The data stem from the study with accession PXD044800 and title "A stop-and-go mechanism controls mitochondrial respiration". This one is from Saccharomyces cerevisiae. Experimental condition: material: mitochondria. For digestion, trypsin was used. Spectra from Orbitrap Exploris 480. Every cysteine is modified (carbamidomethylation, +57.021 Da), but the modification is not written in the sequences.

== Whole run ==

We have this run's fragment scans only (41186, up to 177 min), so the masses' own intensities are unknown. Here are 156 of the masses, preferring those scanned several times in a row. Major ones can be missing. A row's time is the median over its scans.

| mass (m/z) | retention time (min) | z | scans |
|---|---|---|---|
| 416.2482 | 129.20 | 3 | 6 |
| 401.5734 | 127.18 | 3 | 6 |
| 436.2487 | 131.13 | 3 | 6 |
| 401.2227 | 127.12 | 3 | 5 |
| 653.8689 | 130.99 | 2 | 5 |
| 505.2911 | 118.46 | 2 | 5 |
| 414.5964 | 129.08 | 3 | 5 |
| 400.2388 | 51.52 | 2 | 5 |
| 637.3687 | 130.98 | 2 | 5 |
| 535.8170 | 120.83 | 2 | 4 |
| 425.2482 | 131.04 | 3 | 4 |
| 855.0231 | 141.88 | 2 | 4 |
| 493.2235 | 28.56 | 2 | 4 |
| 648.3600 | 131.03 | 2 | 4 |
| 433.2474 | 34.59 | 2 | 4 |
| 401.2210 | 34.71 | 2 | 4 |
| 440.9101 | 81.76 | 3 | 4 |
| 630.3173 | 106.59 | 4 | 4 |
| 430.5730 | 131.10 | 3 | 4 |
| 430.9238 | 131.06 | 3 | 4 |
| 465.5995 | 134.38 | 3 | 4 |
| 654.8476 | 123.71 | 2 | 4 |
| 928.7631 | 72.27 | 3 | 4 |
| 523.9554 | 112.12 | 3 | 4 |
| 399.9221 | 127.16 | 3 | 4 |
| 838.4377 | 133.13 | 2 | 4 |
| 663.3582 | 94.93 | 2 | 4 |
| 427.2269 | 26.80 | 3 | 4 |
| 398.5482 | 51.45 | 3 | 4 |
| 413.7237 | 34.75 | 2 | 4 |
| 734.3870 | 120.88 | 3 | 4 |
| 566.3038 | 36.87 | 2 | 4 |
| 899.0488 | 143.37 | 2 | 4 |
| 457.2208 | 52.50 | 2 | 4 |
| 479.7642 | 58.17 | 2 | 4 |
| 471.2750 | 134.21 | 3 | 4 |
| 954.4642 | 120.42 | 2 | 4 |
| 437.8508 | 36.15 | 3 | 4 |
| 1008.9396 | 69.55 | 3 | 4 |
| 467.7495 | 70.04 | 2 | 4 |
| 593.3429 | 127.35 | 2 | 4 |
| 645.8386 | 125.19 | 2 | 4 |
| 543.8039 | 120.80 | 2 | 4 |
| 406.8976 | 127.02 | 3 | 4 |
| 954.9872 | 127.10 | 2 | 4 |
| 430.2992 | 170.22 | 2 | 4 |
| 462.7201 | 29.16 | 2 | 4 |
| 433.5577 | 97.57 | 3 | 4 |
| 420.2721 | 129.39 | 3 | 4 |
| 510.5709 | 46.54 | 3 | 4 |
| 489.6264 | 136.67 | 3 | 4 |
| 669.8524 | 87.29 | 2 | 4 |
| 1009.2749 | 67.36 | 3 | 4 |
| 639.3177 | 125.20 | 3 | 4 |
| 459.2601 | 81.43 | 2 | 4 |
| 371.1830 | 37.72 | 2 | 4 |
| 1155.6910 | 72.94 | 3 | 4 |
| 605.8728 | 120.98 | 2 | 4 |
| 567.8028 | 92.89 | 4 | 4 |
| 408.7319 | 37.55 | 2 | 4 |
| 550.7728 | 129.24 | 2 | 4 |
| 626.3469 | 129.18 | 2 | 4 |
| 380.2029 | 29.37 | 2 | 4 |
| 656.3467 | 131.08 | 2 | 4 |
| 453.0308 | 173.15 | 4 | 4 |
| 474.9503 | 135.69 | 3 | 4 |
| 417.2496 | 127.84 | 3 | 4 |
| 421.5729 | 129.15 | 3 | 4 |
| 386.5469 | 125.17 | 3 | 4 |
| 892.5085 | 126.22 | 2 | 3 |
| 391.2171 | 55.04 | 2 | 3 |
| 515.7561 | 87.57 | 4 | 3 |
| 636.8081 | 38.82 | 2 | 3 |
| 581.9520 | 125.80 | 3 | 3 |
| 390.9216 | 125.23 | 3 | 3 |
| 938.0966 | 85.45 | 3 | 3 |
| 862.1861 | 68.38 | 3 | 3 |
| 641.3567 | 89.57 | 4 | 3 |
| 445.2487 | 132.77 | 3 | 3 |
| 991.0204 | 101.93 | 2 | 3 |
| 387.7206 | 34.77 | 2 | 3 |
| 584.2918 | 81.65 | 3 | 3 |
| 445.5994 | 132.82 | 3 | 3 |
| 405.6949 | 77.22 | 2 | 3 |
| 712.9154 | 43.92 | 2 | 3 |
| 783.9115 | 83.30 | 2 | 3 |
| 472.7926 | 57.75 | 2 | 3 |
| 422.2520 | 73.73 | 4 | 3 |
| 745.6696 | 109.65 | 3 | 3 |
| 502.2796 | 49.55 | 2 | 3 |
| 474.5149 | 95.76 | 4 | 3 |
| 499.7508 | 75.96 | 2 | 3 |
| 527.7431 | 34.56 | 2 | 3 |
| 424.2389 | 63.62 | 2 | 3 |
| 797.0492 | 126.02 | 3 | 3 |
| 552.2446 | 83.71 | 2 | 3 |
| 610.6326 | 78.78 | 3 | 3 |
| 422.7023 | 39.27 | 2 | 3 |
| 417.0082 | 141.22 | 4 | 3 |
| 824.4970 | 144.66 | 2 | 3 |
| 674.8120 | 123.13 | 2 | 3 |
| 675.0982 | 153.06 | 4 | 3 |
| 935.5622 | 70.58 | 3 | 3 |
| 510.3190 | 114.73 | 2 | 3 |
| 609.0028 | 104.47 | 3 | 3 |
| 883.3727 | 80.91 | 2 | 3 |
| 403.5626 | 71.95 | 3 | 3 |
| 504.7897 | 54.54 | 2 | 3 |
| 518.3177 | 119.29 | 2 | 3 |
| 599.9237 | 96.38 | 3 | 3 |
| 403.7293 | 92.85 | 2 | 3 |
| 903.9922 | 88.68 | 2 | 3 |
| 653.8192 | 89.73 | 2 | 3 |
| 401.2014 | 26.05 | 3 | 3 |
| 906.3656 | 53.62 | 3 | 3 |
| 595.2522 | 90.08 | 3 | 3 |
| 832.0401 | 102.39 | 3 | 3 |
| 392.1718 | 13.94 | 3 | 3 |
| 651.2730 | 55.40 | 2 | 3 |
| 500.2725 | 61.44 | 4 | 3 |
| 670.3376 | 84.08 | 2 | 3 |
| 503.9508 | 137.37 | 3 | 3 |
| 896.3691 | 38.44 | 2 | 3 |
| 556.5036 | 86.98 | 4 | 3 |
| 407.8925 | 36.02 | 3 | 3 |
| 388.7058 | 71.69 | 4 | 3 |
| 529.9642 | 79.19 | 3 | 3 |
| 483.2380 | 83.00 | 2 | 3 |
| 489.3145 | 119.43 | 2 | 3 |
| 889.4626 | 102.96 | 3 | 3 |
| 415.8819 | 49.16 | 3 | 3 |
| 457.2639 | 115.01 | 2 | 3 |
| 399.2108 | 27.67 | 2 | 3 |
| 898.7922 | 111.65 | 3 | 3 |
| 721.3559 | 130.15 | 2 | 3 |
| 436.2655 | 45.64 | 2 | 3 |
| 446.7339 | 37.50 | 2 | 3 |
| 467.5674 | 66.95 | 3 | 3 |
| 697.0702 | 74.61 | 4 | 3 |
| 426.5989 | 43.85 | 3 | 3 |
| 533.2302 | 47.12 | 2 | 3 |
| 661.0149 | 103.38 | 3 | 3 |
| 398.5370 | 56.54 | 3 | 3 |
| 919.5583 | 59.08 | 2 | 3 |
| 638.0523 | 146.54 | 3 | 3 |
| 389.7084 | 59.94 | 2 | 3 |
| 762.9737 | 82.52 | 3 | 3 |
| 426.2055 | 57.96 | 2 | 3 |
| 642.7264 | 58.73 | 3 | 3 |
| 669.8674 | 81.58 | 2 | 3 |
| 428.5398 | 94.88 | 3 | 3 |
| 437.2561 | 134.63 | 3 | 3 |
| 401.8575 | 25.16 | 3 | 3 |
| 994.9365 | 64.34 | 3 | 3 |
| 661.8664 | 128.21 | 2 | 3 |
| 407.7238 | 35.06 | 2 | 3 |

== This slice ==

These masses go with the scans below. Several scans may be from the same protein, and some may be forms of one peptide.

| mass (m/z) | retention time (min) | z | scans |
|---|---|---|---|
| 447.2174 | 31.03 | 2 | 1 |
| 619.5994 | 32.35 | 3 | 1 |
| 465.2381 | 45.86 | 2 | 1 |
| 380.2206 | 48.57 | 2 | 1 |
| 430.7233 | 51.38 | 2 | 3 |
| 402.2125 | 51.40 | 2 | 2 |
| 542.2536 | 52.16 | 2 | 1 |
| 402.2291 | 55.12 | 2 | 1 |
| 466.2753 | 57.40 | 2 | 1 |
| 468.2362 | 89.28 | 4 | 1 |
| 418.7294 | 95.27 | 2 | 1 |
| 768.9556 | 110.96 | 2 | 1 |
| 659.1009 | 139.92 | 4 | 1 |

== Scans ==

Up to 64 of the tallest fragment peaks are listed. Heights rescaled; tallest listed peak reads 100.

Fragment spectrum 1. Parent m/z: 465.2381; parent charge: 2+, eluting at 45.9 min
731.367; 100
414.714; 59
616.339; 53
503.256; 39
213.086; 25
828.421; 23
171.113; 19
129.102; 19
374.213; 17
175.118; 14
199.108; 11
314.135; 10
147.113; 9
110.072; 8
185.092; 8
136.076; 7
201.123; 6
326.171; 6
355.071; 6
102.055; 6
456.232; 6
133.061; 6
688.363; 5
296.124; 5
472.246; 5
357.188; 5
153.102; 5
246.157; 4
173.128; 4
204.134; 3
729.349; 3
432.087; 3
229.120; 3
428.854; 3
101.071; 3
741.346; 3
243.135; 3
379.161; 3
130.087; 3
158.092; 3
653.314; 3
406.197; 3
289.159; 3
Putative peptide: TPDLEQAR
Match confidence: very high, 99%
From: Mitochondrial 2-methylisocitrate lyase ICL2 (ICL2, Q12031)
Peak identities: 731.367 y6 | 414.714 y7(2+) | 616.339 y5 | 503.256 y4 | 213.086 int. PD | 828.421 y7 | 171.113 a2 | 374.213 y3 | 175.118 y1 | 199.108 b2 | 314.135 b3 | 185.092 int. PD-28 | 201.123 int. DL-28 | 326.171 int. PDL | 102.055 immonium E | 456.232 precursor-18(2+) | 296.124 b3-18 | 357.188 y3-17 | 246.157 y2 | 229.120 int. DL | 101.071 immonium Q | 243.135 int. LE | 158.092 y1-17 | 406.197 y7-17(2+)

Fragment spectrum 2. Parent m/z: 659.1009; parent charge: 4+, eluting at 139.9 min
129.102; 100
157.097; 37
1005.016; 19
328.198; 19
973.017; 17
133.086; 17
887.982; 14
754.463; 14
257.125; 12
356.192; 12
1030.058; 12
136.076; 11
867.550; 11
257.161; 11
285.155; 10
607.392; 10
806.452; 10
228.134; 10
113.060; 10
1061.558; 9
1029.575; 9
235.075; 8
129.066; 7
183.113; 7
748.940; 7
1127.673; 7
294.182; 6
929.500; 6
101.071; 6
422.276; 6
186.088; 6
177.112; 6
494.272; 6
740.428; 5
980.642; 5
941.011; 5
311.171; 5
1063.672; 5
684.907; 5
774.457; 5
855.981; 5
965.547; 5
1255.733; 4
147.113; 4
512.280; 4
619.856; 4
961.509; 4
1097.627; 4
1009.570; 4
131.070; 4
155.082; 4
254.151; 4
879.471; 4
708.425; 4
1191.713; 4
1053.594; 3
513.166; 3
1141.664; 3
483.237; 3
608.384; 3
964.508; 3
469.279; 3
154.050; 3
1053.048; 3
Putative peptide: GVAGAGVISM[Oxidation]YDQLQM[Oxidation]ILFGKKFK
Match confidence: very high, 99%
From: ADP,ATP carrier protein 2 (PET9, P18239)
Peak identities: 129.102 a2 | 157.097 b2 | 1005.016 y16(2+) | 328.198 a5 | 973.017 y16-64(2+) | 887.982 y14(2+) | 754.463 y6 | 257.125 int. AGAG | 356.192 b5 | 136.076 immonium Y | 867.550 y7 | 257.161 a4 | 285.155 b4 | 607.392 y5 | 806.452 y13(2+) | 228.134 b3 | 1061.558 y17(2+) | 235.075 int. SM[Oxidation] | 129.066 int. AG | 748.940 y12(2+) | 1127.673 y9 | 294.182 y2 | 929.500 y15-64(2+) | 101.071 immonium Q | 422.276 y3 | 186.088 int. GAG | 494.272 b7-18 | 740.428 y12-17(2+) | 1063.672 y9-64 | 684.907 y11(2+) | 774.457 y13-64(2+) | 855.981 y14-64(2+) | 1255.733 y10 | 147.113 y1 | 512.280 b7 | 619.856 y10-17(2+) | 961.509 y15(2+) | 879.471 y14-17(2+) | 513.166 int. SM[Oxidation]YD | 1053.048 y17-17(2+)

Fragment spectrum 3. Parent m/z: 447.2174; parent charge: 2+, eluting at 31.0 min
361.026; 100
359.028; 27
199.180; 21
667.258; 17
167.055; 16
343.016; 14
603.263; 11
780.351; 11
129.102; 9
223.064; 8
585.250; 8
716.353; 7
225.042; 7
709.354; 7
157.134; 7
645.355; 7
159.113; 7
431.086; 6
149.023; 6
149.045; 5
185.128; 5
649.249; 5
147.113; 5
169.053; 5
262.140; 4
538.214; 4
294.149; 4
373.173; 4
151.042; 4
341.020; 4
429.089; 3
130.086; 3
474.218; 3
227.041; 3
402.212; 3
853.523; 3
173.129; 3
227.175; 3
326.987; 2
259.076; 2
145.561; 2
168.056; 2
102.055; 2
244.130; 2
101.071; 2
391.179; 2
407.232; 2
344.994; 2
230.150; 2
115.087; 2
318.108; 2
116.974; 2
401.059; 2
Putative peptide: LIEM[Oxidation]EDK
Match confidence: very high, 99%
From: Mitochondrial 2-methylisocitrate lyase ICL2 (ICL2, Q12031)
Peak identities: 199.180 a2 | 667.258 y5 | 603.263 y5-64 | 780.351 y6 | 129.102 y1-18 | 649.249 y5-18 | 147.113 y1 | 262.140 y2 | 538.214 y4 | 373.173 y3-18 | 130.086 y1-17 | 474.218 y4-64 | 227.175 b2 | 102.055 immonium E | 244.130 y2-18 | 391.179 y3

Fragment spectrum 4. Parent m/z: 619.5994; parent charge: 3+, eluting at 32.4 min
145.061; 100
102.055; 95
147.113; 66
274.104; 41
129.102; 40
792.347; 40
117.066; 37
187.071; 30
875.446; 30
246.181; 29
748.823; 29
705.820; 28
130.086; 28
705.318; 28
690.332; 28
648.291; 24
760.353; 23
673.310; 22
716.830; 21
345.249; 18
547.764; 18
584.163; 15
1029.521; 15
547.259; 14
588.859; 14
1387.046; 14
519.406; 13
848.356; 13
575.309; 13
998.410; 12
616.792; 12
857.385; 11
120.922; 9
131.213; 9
Putative peptide: SGESSNSDAM[Oxidation]GKDDDVVK
Match confidence: very high, 99%
From: Uncharacterized protein YOR020W-A (YOR020W-A, Q3E824)
Peak identities: 145.061 b2 | 102.055 immonium E | 147.113 y1 | 274.104 b3 | 129.102 y1-18 | 792.347 y15(2+) | 117.066 a2 | 187.071 int. GE | 875.446 y8 | 246.181 y2 | 748.823 y14(2+) | 705.820 y13(2+)+i | 130.086 y1-17 | 705.318 y13(2+) | 690.332 y6 | 648.291 y12(2+) | 673.310 y6-17 | 716.830 y14-64(2+) | 345.249 y3 | 547.764 y10(2+)+i | 1029.521 y10-64 | 547.259 y10(2+) | 848.356 y16-17(2+) | 575.309 y5

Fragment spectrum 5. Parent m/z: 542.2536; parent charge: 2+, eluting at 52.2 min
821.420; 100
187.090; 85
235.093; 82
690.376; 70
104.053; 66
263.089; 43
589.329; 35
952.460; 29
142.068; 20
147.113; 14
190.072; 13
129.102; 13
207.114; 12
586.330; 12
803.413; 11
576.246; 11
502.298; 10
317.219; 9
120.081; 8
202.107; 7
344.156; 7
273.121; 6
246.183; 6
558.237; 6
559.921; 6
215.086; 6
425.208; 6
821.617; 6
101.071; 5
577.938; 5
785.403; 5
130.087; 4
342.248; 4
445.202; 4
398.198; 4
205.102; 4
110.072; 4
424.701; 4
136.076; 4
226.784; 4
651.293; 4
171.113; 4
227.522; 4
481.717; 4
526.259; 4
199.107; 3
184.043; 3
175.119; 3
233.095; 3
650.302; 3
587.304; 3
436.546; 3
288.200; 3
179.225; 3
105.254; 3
Putative peptide: MMMTSGQAVK
Match confidence: very high, 99%
From: ADP,ATP carrier protein 2 (PET9, P18239) (or a close relative)
Peak identities: 821.420 y8 | 235.093 a2 | 690.376 y7 | 104.053 immonium M | 263.089 b2 | 589.329 y6 | 952.460 y9 | 147.113 y1 | 129.102 y1-18 | 803.413 y8-18 | 502.298 y5 | 317.219 y3 | 344.156 int. SGQA | 273.121 int. SGQ | 246.183 y2 | 215.086 int. MT-18 | 101.071 immonium Q | 130.087 y1-17 | 205.102 int. MT-28 | 171.113 int. AV | 233.095 int. MT

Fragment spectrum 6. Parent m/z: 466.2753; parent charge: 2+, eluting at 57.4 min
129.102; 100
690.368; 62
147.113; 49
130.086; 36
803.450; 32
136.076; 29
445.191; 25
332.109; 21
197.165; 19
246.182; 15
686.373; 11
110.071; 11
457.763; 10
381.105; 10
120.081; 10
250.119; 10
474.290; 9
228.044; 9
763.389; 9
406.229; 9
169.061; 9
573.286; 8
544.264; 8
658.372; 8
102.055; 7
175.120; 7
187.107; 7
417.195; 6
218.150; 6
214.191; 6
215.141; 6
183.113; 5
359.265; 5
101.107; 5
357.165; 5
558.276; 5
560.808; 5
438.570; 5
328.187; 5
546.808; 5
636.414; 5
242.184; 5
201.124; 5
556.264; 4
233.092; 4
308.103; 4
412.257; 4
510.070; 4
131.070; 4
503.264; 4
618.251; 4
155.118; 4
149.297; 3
Putative peptide: KITDDLVK
Match confidence: very high, 99%
From: L-lactate dehydrogenase (cytochrome) (CYB2, P00175)
Peak identities: 129.102 y1-18 | 690.368 y6 | 147.113 y1 | 130.086 y1-17 | 803.450 y7 | 445.191 int. ITDD | 332.109 int. TDD | 246.182 y2 | 686.373 b6 | 457.763 precursor-17(2+) | 474.290 y4 | 573.286 b5 | 658.372 a6 | 214.191 a2 | 359.265 y3 | 101.107 a1 | 328.187 int. DLV | 242.184 b2 | 556.264 b5-17

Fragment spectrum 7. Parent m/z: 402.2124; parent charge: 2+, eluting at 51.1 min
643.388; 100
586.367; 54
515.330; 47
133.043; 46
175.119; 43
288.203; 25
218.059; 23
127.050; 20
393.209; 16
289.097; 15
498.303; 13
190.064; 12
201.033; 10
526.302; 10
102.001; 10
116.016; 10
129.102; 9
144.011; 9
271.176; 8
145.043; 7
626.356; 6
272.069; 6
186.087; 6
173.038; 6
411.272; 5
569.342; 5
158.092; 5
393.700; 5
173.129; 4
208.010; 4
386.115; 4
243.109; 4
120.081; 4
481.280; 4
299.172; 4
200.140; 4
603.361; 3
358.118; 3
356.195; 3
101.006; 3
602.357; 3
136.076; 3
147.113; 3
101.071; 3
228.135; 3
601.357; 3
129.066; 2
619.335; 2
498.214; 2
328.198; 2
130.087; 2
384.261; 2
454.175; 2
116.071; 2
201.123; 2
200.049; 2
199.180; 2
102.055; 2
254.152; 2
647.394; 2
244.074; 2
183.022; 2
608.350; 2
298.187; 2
Putative peptide: CGANILR
Match confidence: very high, 99%
From: ADP,ATP carrier protein 2 (PET9, P18239) (or a close relative)
Peak identities: 643.388 y6 | 586.367 y5 | 515.330 y4 | 133.043 a1 | 175.119 y1 | 288.203 y2 | 218.059 b2 | 393.209 precursor-18(2+) | 289.097 b3 | 498.303 y4-17 | 190.064 a2 | 271.176 y2-17 | 626.356 y6-17 | 186.087 int. AN | 569.342 y5-17 | 158.092 y1-17 | 393.700 precursor-17(2+) | 386.115 b4-17 | 243.109 int. GAN | 299.172 int. ANI | 200.140 int. NI-28 | 356.195 int. GANI | 101.071 int. GA-28 | 228.135 int. NI | 129.066 int. GA | 498.214 b5-18 | 384.261 y3-17 | 200.049 b2-18

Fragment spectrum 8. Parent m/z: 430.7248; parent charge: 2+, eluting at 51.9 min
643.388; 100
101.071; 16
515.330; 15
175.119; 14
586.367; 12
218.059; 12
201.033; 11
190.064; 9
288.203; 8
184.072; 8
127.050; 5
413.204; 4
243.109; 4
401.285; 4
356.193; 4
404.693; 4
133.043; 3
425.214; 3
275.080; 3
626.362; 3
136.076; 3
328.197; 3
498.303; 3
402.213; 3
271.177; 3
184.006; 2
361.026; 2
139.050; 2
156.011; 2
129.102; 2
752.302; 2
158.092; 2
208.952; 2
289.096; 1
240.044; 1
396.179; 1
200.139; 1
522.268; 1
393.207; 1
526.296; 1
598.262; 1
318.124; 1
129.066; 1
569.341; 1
Compared with scan 7, the neutral mass is about 57.02 Da heavier. The peaks in common include that scan's y1, y2, y4, y5 and y6. Moved by the same mass: scan 7's b2 to 275.080 (b3 here).
Putative peptide: GCGANILR
Match confidence: very high, 99%
From: ADP,ATP carrier protein 2 (PET9, P18239) (or a close relative)
Peak identities: 643.388 y6 | 101.071 int. GA-28 | 515.330 y4 | 175.119 y1 | 586.367 y5 | 218.059 b2 | 190.064 a2 | 288.203 y2 | 243.109 int. GAN | 401.285 y3 | 356.193 int. GANI | 133.043 immonium C(cam) | 275.080 b3 | 626.362 y6-17 | 498.303 y4-17 | 402.213 y7(2+) | 271.177 y2-17 | 158.092 y1-17 | 289.096 int. CGA | 129.066 int. GA | 569.341 y5-17

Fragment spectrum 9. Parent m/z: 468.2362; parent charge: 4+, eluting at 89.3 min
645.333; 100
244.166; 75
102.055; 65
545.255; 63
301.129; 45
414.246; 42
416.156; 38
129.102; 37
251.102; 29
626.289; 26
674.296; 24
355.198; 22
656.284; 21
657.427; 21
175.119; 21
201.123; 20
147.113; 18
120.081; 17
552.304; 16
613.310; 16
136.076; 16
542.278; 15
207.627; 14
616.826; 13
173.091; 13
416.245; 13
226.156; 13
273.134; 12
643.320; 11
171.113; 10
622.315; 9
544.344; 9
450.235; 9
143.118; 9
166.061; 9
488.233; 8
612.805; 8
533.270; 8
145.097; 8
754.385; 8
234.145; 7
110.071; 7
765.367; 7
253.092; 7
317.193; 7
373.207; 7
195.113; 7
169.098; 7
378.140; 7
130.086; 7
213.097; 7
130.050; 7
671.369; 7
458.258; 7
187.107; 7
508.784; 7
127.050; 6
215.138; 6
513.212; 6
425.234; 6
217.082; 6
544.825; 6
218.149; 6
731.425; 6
Putative peptide: YHDPIKLSELEGDEPK
Match confidence: very high, 99%
From: Small ribosomal subunit protein uS4m (NAM9, P27929)
Peak identities: 244.166 y2 | 102.055 immonium E | 545.255 y5 | 301.129 b2 | 416.156 b3 | 129.102 y1-18 | 626.289 b5 | 674.296 y6 | 355.198 y3-18 | 656.284 y6-18 | 201.123 int. LS | 147.113 y1 | 136.076 immonium Y | 542.278 b9(2+) | 226.156 y2-18 | 273.134 y5(2+) | 488.233 y4 | 533.270 b9-18(2+) | 754.385 b6 | 110.071 immonium H | 253.092 int. HD | 373.207 y3 | 130.086 y1-17 | 458.258 int. KLSE | 187.107 y3(2+) | 513.212 b4 | 425.234 b7-18(2+) | 217.082 int. SE

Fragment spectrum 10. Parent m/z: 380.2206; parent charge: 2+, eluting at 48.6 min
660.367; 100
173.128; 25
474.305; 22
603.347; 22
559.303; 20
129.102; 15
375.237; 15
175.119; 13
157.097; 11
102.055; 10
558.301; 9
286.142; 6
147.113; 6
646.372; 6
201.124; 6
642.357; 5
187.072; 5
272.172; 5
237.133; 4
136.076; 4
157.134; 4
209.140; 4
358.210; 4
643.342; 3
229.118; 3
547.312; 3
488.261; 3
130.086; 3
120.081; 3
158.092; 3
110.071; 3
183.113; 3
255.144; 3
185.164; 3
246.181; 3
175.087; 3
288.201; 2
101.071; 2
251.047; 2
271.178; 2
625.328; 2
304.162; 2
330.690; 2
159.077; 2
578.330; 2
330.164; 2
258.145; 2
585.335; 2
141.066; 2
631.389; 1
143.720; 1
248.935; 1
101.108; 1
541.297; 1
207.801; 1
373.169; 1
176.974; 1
Putative peptide: VGEVSIR
Match confidence: very high, 99%
From: Oxalate--CoA ligase (PCS60, P38137)
Peak identities: 660.367 y6 | 173.128 int. SI-28 | 474.305 y4 | 603.347 y5 | 129.102 a2 | 375.237 y3 | 175.119 y1 | 157.097 b2 | 102.055 immonium E | 286.142 b3 | 201.124 int. SI | 642.357 y6-18 | 187.072 int. GE | 358.210 y3-17 | 643.342 y6-17 | 229.118 int. EV | 158.092 y1-17 | 183.113 int. SI-18 | 288.201 y2 | 271.178 y2-17 | 330.690 y6(2+) | 159.077 int. GE-28 | 258.145 a3 | 585.335 b6

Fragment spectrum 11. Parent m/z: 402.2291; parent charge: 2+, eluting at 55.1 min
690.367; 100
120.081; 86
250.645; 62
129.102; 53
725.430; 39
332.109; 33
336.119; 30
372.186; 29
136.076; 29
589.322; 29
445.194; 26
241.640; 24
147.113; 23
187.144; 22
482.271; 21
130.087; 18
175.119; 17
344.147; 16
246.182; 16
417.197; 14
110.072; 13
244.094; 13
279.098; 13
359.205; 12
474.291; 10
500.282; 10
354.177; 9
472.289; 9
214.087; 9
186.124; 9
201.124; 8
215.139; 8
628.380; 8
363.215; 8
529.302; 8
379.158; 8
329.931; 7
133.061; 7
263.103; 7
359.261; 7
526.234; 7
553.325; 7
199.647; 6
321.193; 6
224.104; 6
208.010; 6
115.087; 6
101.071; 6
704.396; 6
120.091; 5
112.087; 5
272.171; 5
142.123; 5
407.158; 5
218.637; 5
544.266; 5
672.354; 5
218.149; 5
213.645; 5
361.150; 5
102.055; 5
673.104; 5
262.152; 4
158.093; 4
Relative to scan 6, the neutral mass is about 128.09 Da lighter. Shared peaks include that scan's y1, y2, y4 and y6. Shifted by that mass: scan 6's b5 to 445.194 (b4 here).
Putative peptide: ITDDLVK
Match confidence: very high, 99%
From: L-lactate dehydrogenase (cytochrome) (CYB2, P00175)
Peak identities: 690.367 y6 | 129.102 y1-18 | 332.109 int. TDD | 589.322 y5 | 445.194 b4 | 147.113 y1 | 187.144 a2 | 130.087 y1-17 | 344.147 int. DDL | 246.182 y2 | 417.197 a4 | 474.291 y4 | 215.139 b2 | 672.354 y6-18
Apparently also in the isolation window: FM[Oxidation]GKPGVLSPR (3+, m/z 402.22): 175.119 y1 | 272.171 y2 | 359.205 y3 | 472.289 y4 | 628.380 y6 | 725.430 y7

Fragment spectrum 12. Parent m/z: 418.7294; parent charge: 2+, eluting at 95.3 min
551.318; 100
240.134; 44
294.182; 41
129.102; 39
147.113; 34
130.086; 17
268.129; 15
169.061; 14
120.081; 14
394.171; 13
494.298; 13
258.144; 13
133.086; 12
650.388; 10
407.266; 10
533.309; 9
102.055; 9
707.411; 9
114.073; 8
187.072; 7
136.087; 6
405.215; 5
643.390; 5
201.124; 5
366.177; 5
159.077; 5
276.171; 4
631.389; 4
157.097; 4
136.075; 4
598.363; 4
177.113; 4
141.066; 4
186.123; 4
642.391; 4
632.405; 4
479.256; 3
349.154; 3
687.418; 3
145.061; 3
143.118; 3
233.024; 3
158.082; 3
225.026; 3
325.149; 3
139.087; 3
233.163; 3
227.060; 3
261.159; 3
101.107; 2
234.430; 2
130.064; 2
Putative peptide: EGVGSLFK
Match confidence: very high, 99%
From: ADP,ATP carrier protein 2 (PET9, P18239) (or a close relative)
Peak identities: 551.318 y5 | 294.182 y2 | 129.102 y1-18 | 147.113 y1 | 130.086 y1-17 | 268.129 b3-18 | 169.061 b2-18 | 120.081 immonium F | 494.298 y4 | 258.144 a3 | 650.388 y6 | 407.266 y3 | 533.309 y5-18 | 102.055 a1 | 707.411 y7 | 187.072 b2 | 405.215 int. GSLF | 201.124 int. SL | 159.077 a2 | 276.171 y2-18 | 157.097 int. GV | 145.061 int. GS | 325.149 b4-18 | 233.163 int. LF-28 | 261.159 int. LF | 101.107 immonium K

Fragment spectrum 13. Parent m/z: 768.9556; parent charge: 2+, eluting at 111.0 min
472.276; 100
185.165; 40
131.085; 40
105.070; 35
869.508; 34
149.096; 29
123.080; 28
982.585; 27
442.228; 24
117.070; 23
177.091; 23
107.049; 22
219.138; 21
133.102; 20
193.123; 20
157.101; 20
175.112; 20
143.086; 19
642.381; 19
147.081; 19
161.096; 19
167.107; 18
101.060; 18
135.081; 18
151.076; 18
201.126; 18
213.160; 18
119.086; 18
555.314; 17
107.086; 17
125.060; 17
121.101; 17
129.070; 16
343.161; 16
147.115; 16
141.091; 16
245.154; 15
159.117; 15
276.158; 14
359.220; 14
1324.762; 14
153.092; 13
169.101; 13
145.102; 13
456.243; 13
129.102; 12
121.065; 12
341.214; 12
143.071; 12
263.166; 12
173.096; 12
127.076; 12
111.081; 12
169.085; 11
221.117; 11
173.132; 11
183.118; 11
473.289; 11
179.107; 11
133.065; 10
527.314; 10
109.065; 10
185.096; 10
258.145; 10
Putative peptide: VINDLIVQGIPVEK
Match confidence: very high, 99%
From: Translation initiation factor IF-2, mitochondrial (IFM1, P25038)
Peak identities: 472.276 y4 | 185.165 a2 | 869.508 y8 | 982.585 y9 | 442.228 b4 | 642.381 y6 | 213.160 b2 | 555.314 b5 | 343.161 int. IND | 147.115 y1 | 276.158 y2 | 1324.762 y12 | 456.243 int. INDL | 129.102 y1-18 | 258.145 y2-18

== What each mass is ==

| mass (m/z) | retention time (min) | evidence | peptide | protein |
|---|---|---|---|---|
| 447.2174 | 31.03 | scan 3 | LIEM[Oxidation]EDK | ICL2 |
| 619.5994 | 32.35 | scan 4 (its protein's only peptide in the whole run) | SGESSNSDAM[Oxidation]GKDDDVVK | YOR020W-A (rests on one peptide) |
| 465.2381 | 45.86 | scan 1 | TPDLEQAR | ICL2 |
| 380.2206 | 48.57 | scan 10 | VGEVSIR | PCS60 |
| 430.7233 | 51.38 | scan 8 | GCGANILR | PET9 (or a close relative) |
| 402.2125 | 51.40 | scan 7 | CGANILR | PET9 (or a close relative) |
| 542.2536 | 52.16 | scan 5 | MMMTSGQAVK | PET9 (or a close relative) |
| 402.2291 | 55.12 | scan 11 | ITDDLVK | CYB2 |
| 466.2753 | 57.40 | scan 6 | KITDDLVK | CYB2 |
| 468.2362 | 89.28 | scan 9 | YHDPIKLSELEGDEPK | NAM9 |
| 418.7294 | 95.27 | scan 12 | EGVGSLFK | PET9 (or a close relative) |
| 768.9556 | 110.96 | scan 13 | VINDLIVQGIPVEK | IFM1 |
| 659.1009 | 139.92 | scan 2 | GVAGAGVISM[Oxidation]YDQLQM[Oxidation]ILFGKKFK | PET9 |

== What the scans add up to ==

- Scans 1 and 3: 2 peptides of Mitochondrial 2-methylisocitrate lyase ICL2 (ICL2, Q12031). These scans cover residues 311-317 and 434-441 of its 575 residues.
- Scans 2, 5, 7, 8 and 12: 5 peptides of ADP,ATP carrier protein 2 (PET9, P18239). These scans cover residues 255-264 and 279-318 of its 318 residues. 4 of the peptides could also come from a close relative.
- Scans 6 and 11: 2 peptides of L-lactate dehydrogenase (cytochrome) (CYB2, P00175). These scans cover residues 340-347 of its 591 residues.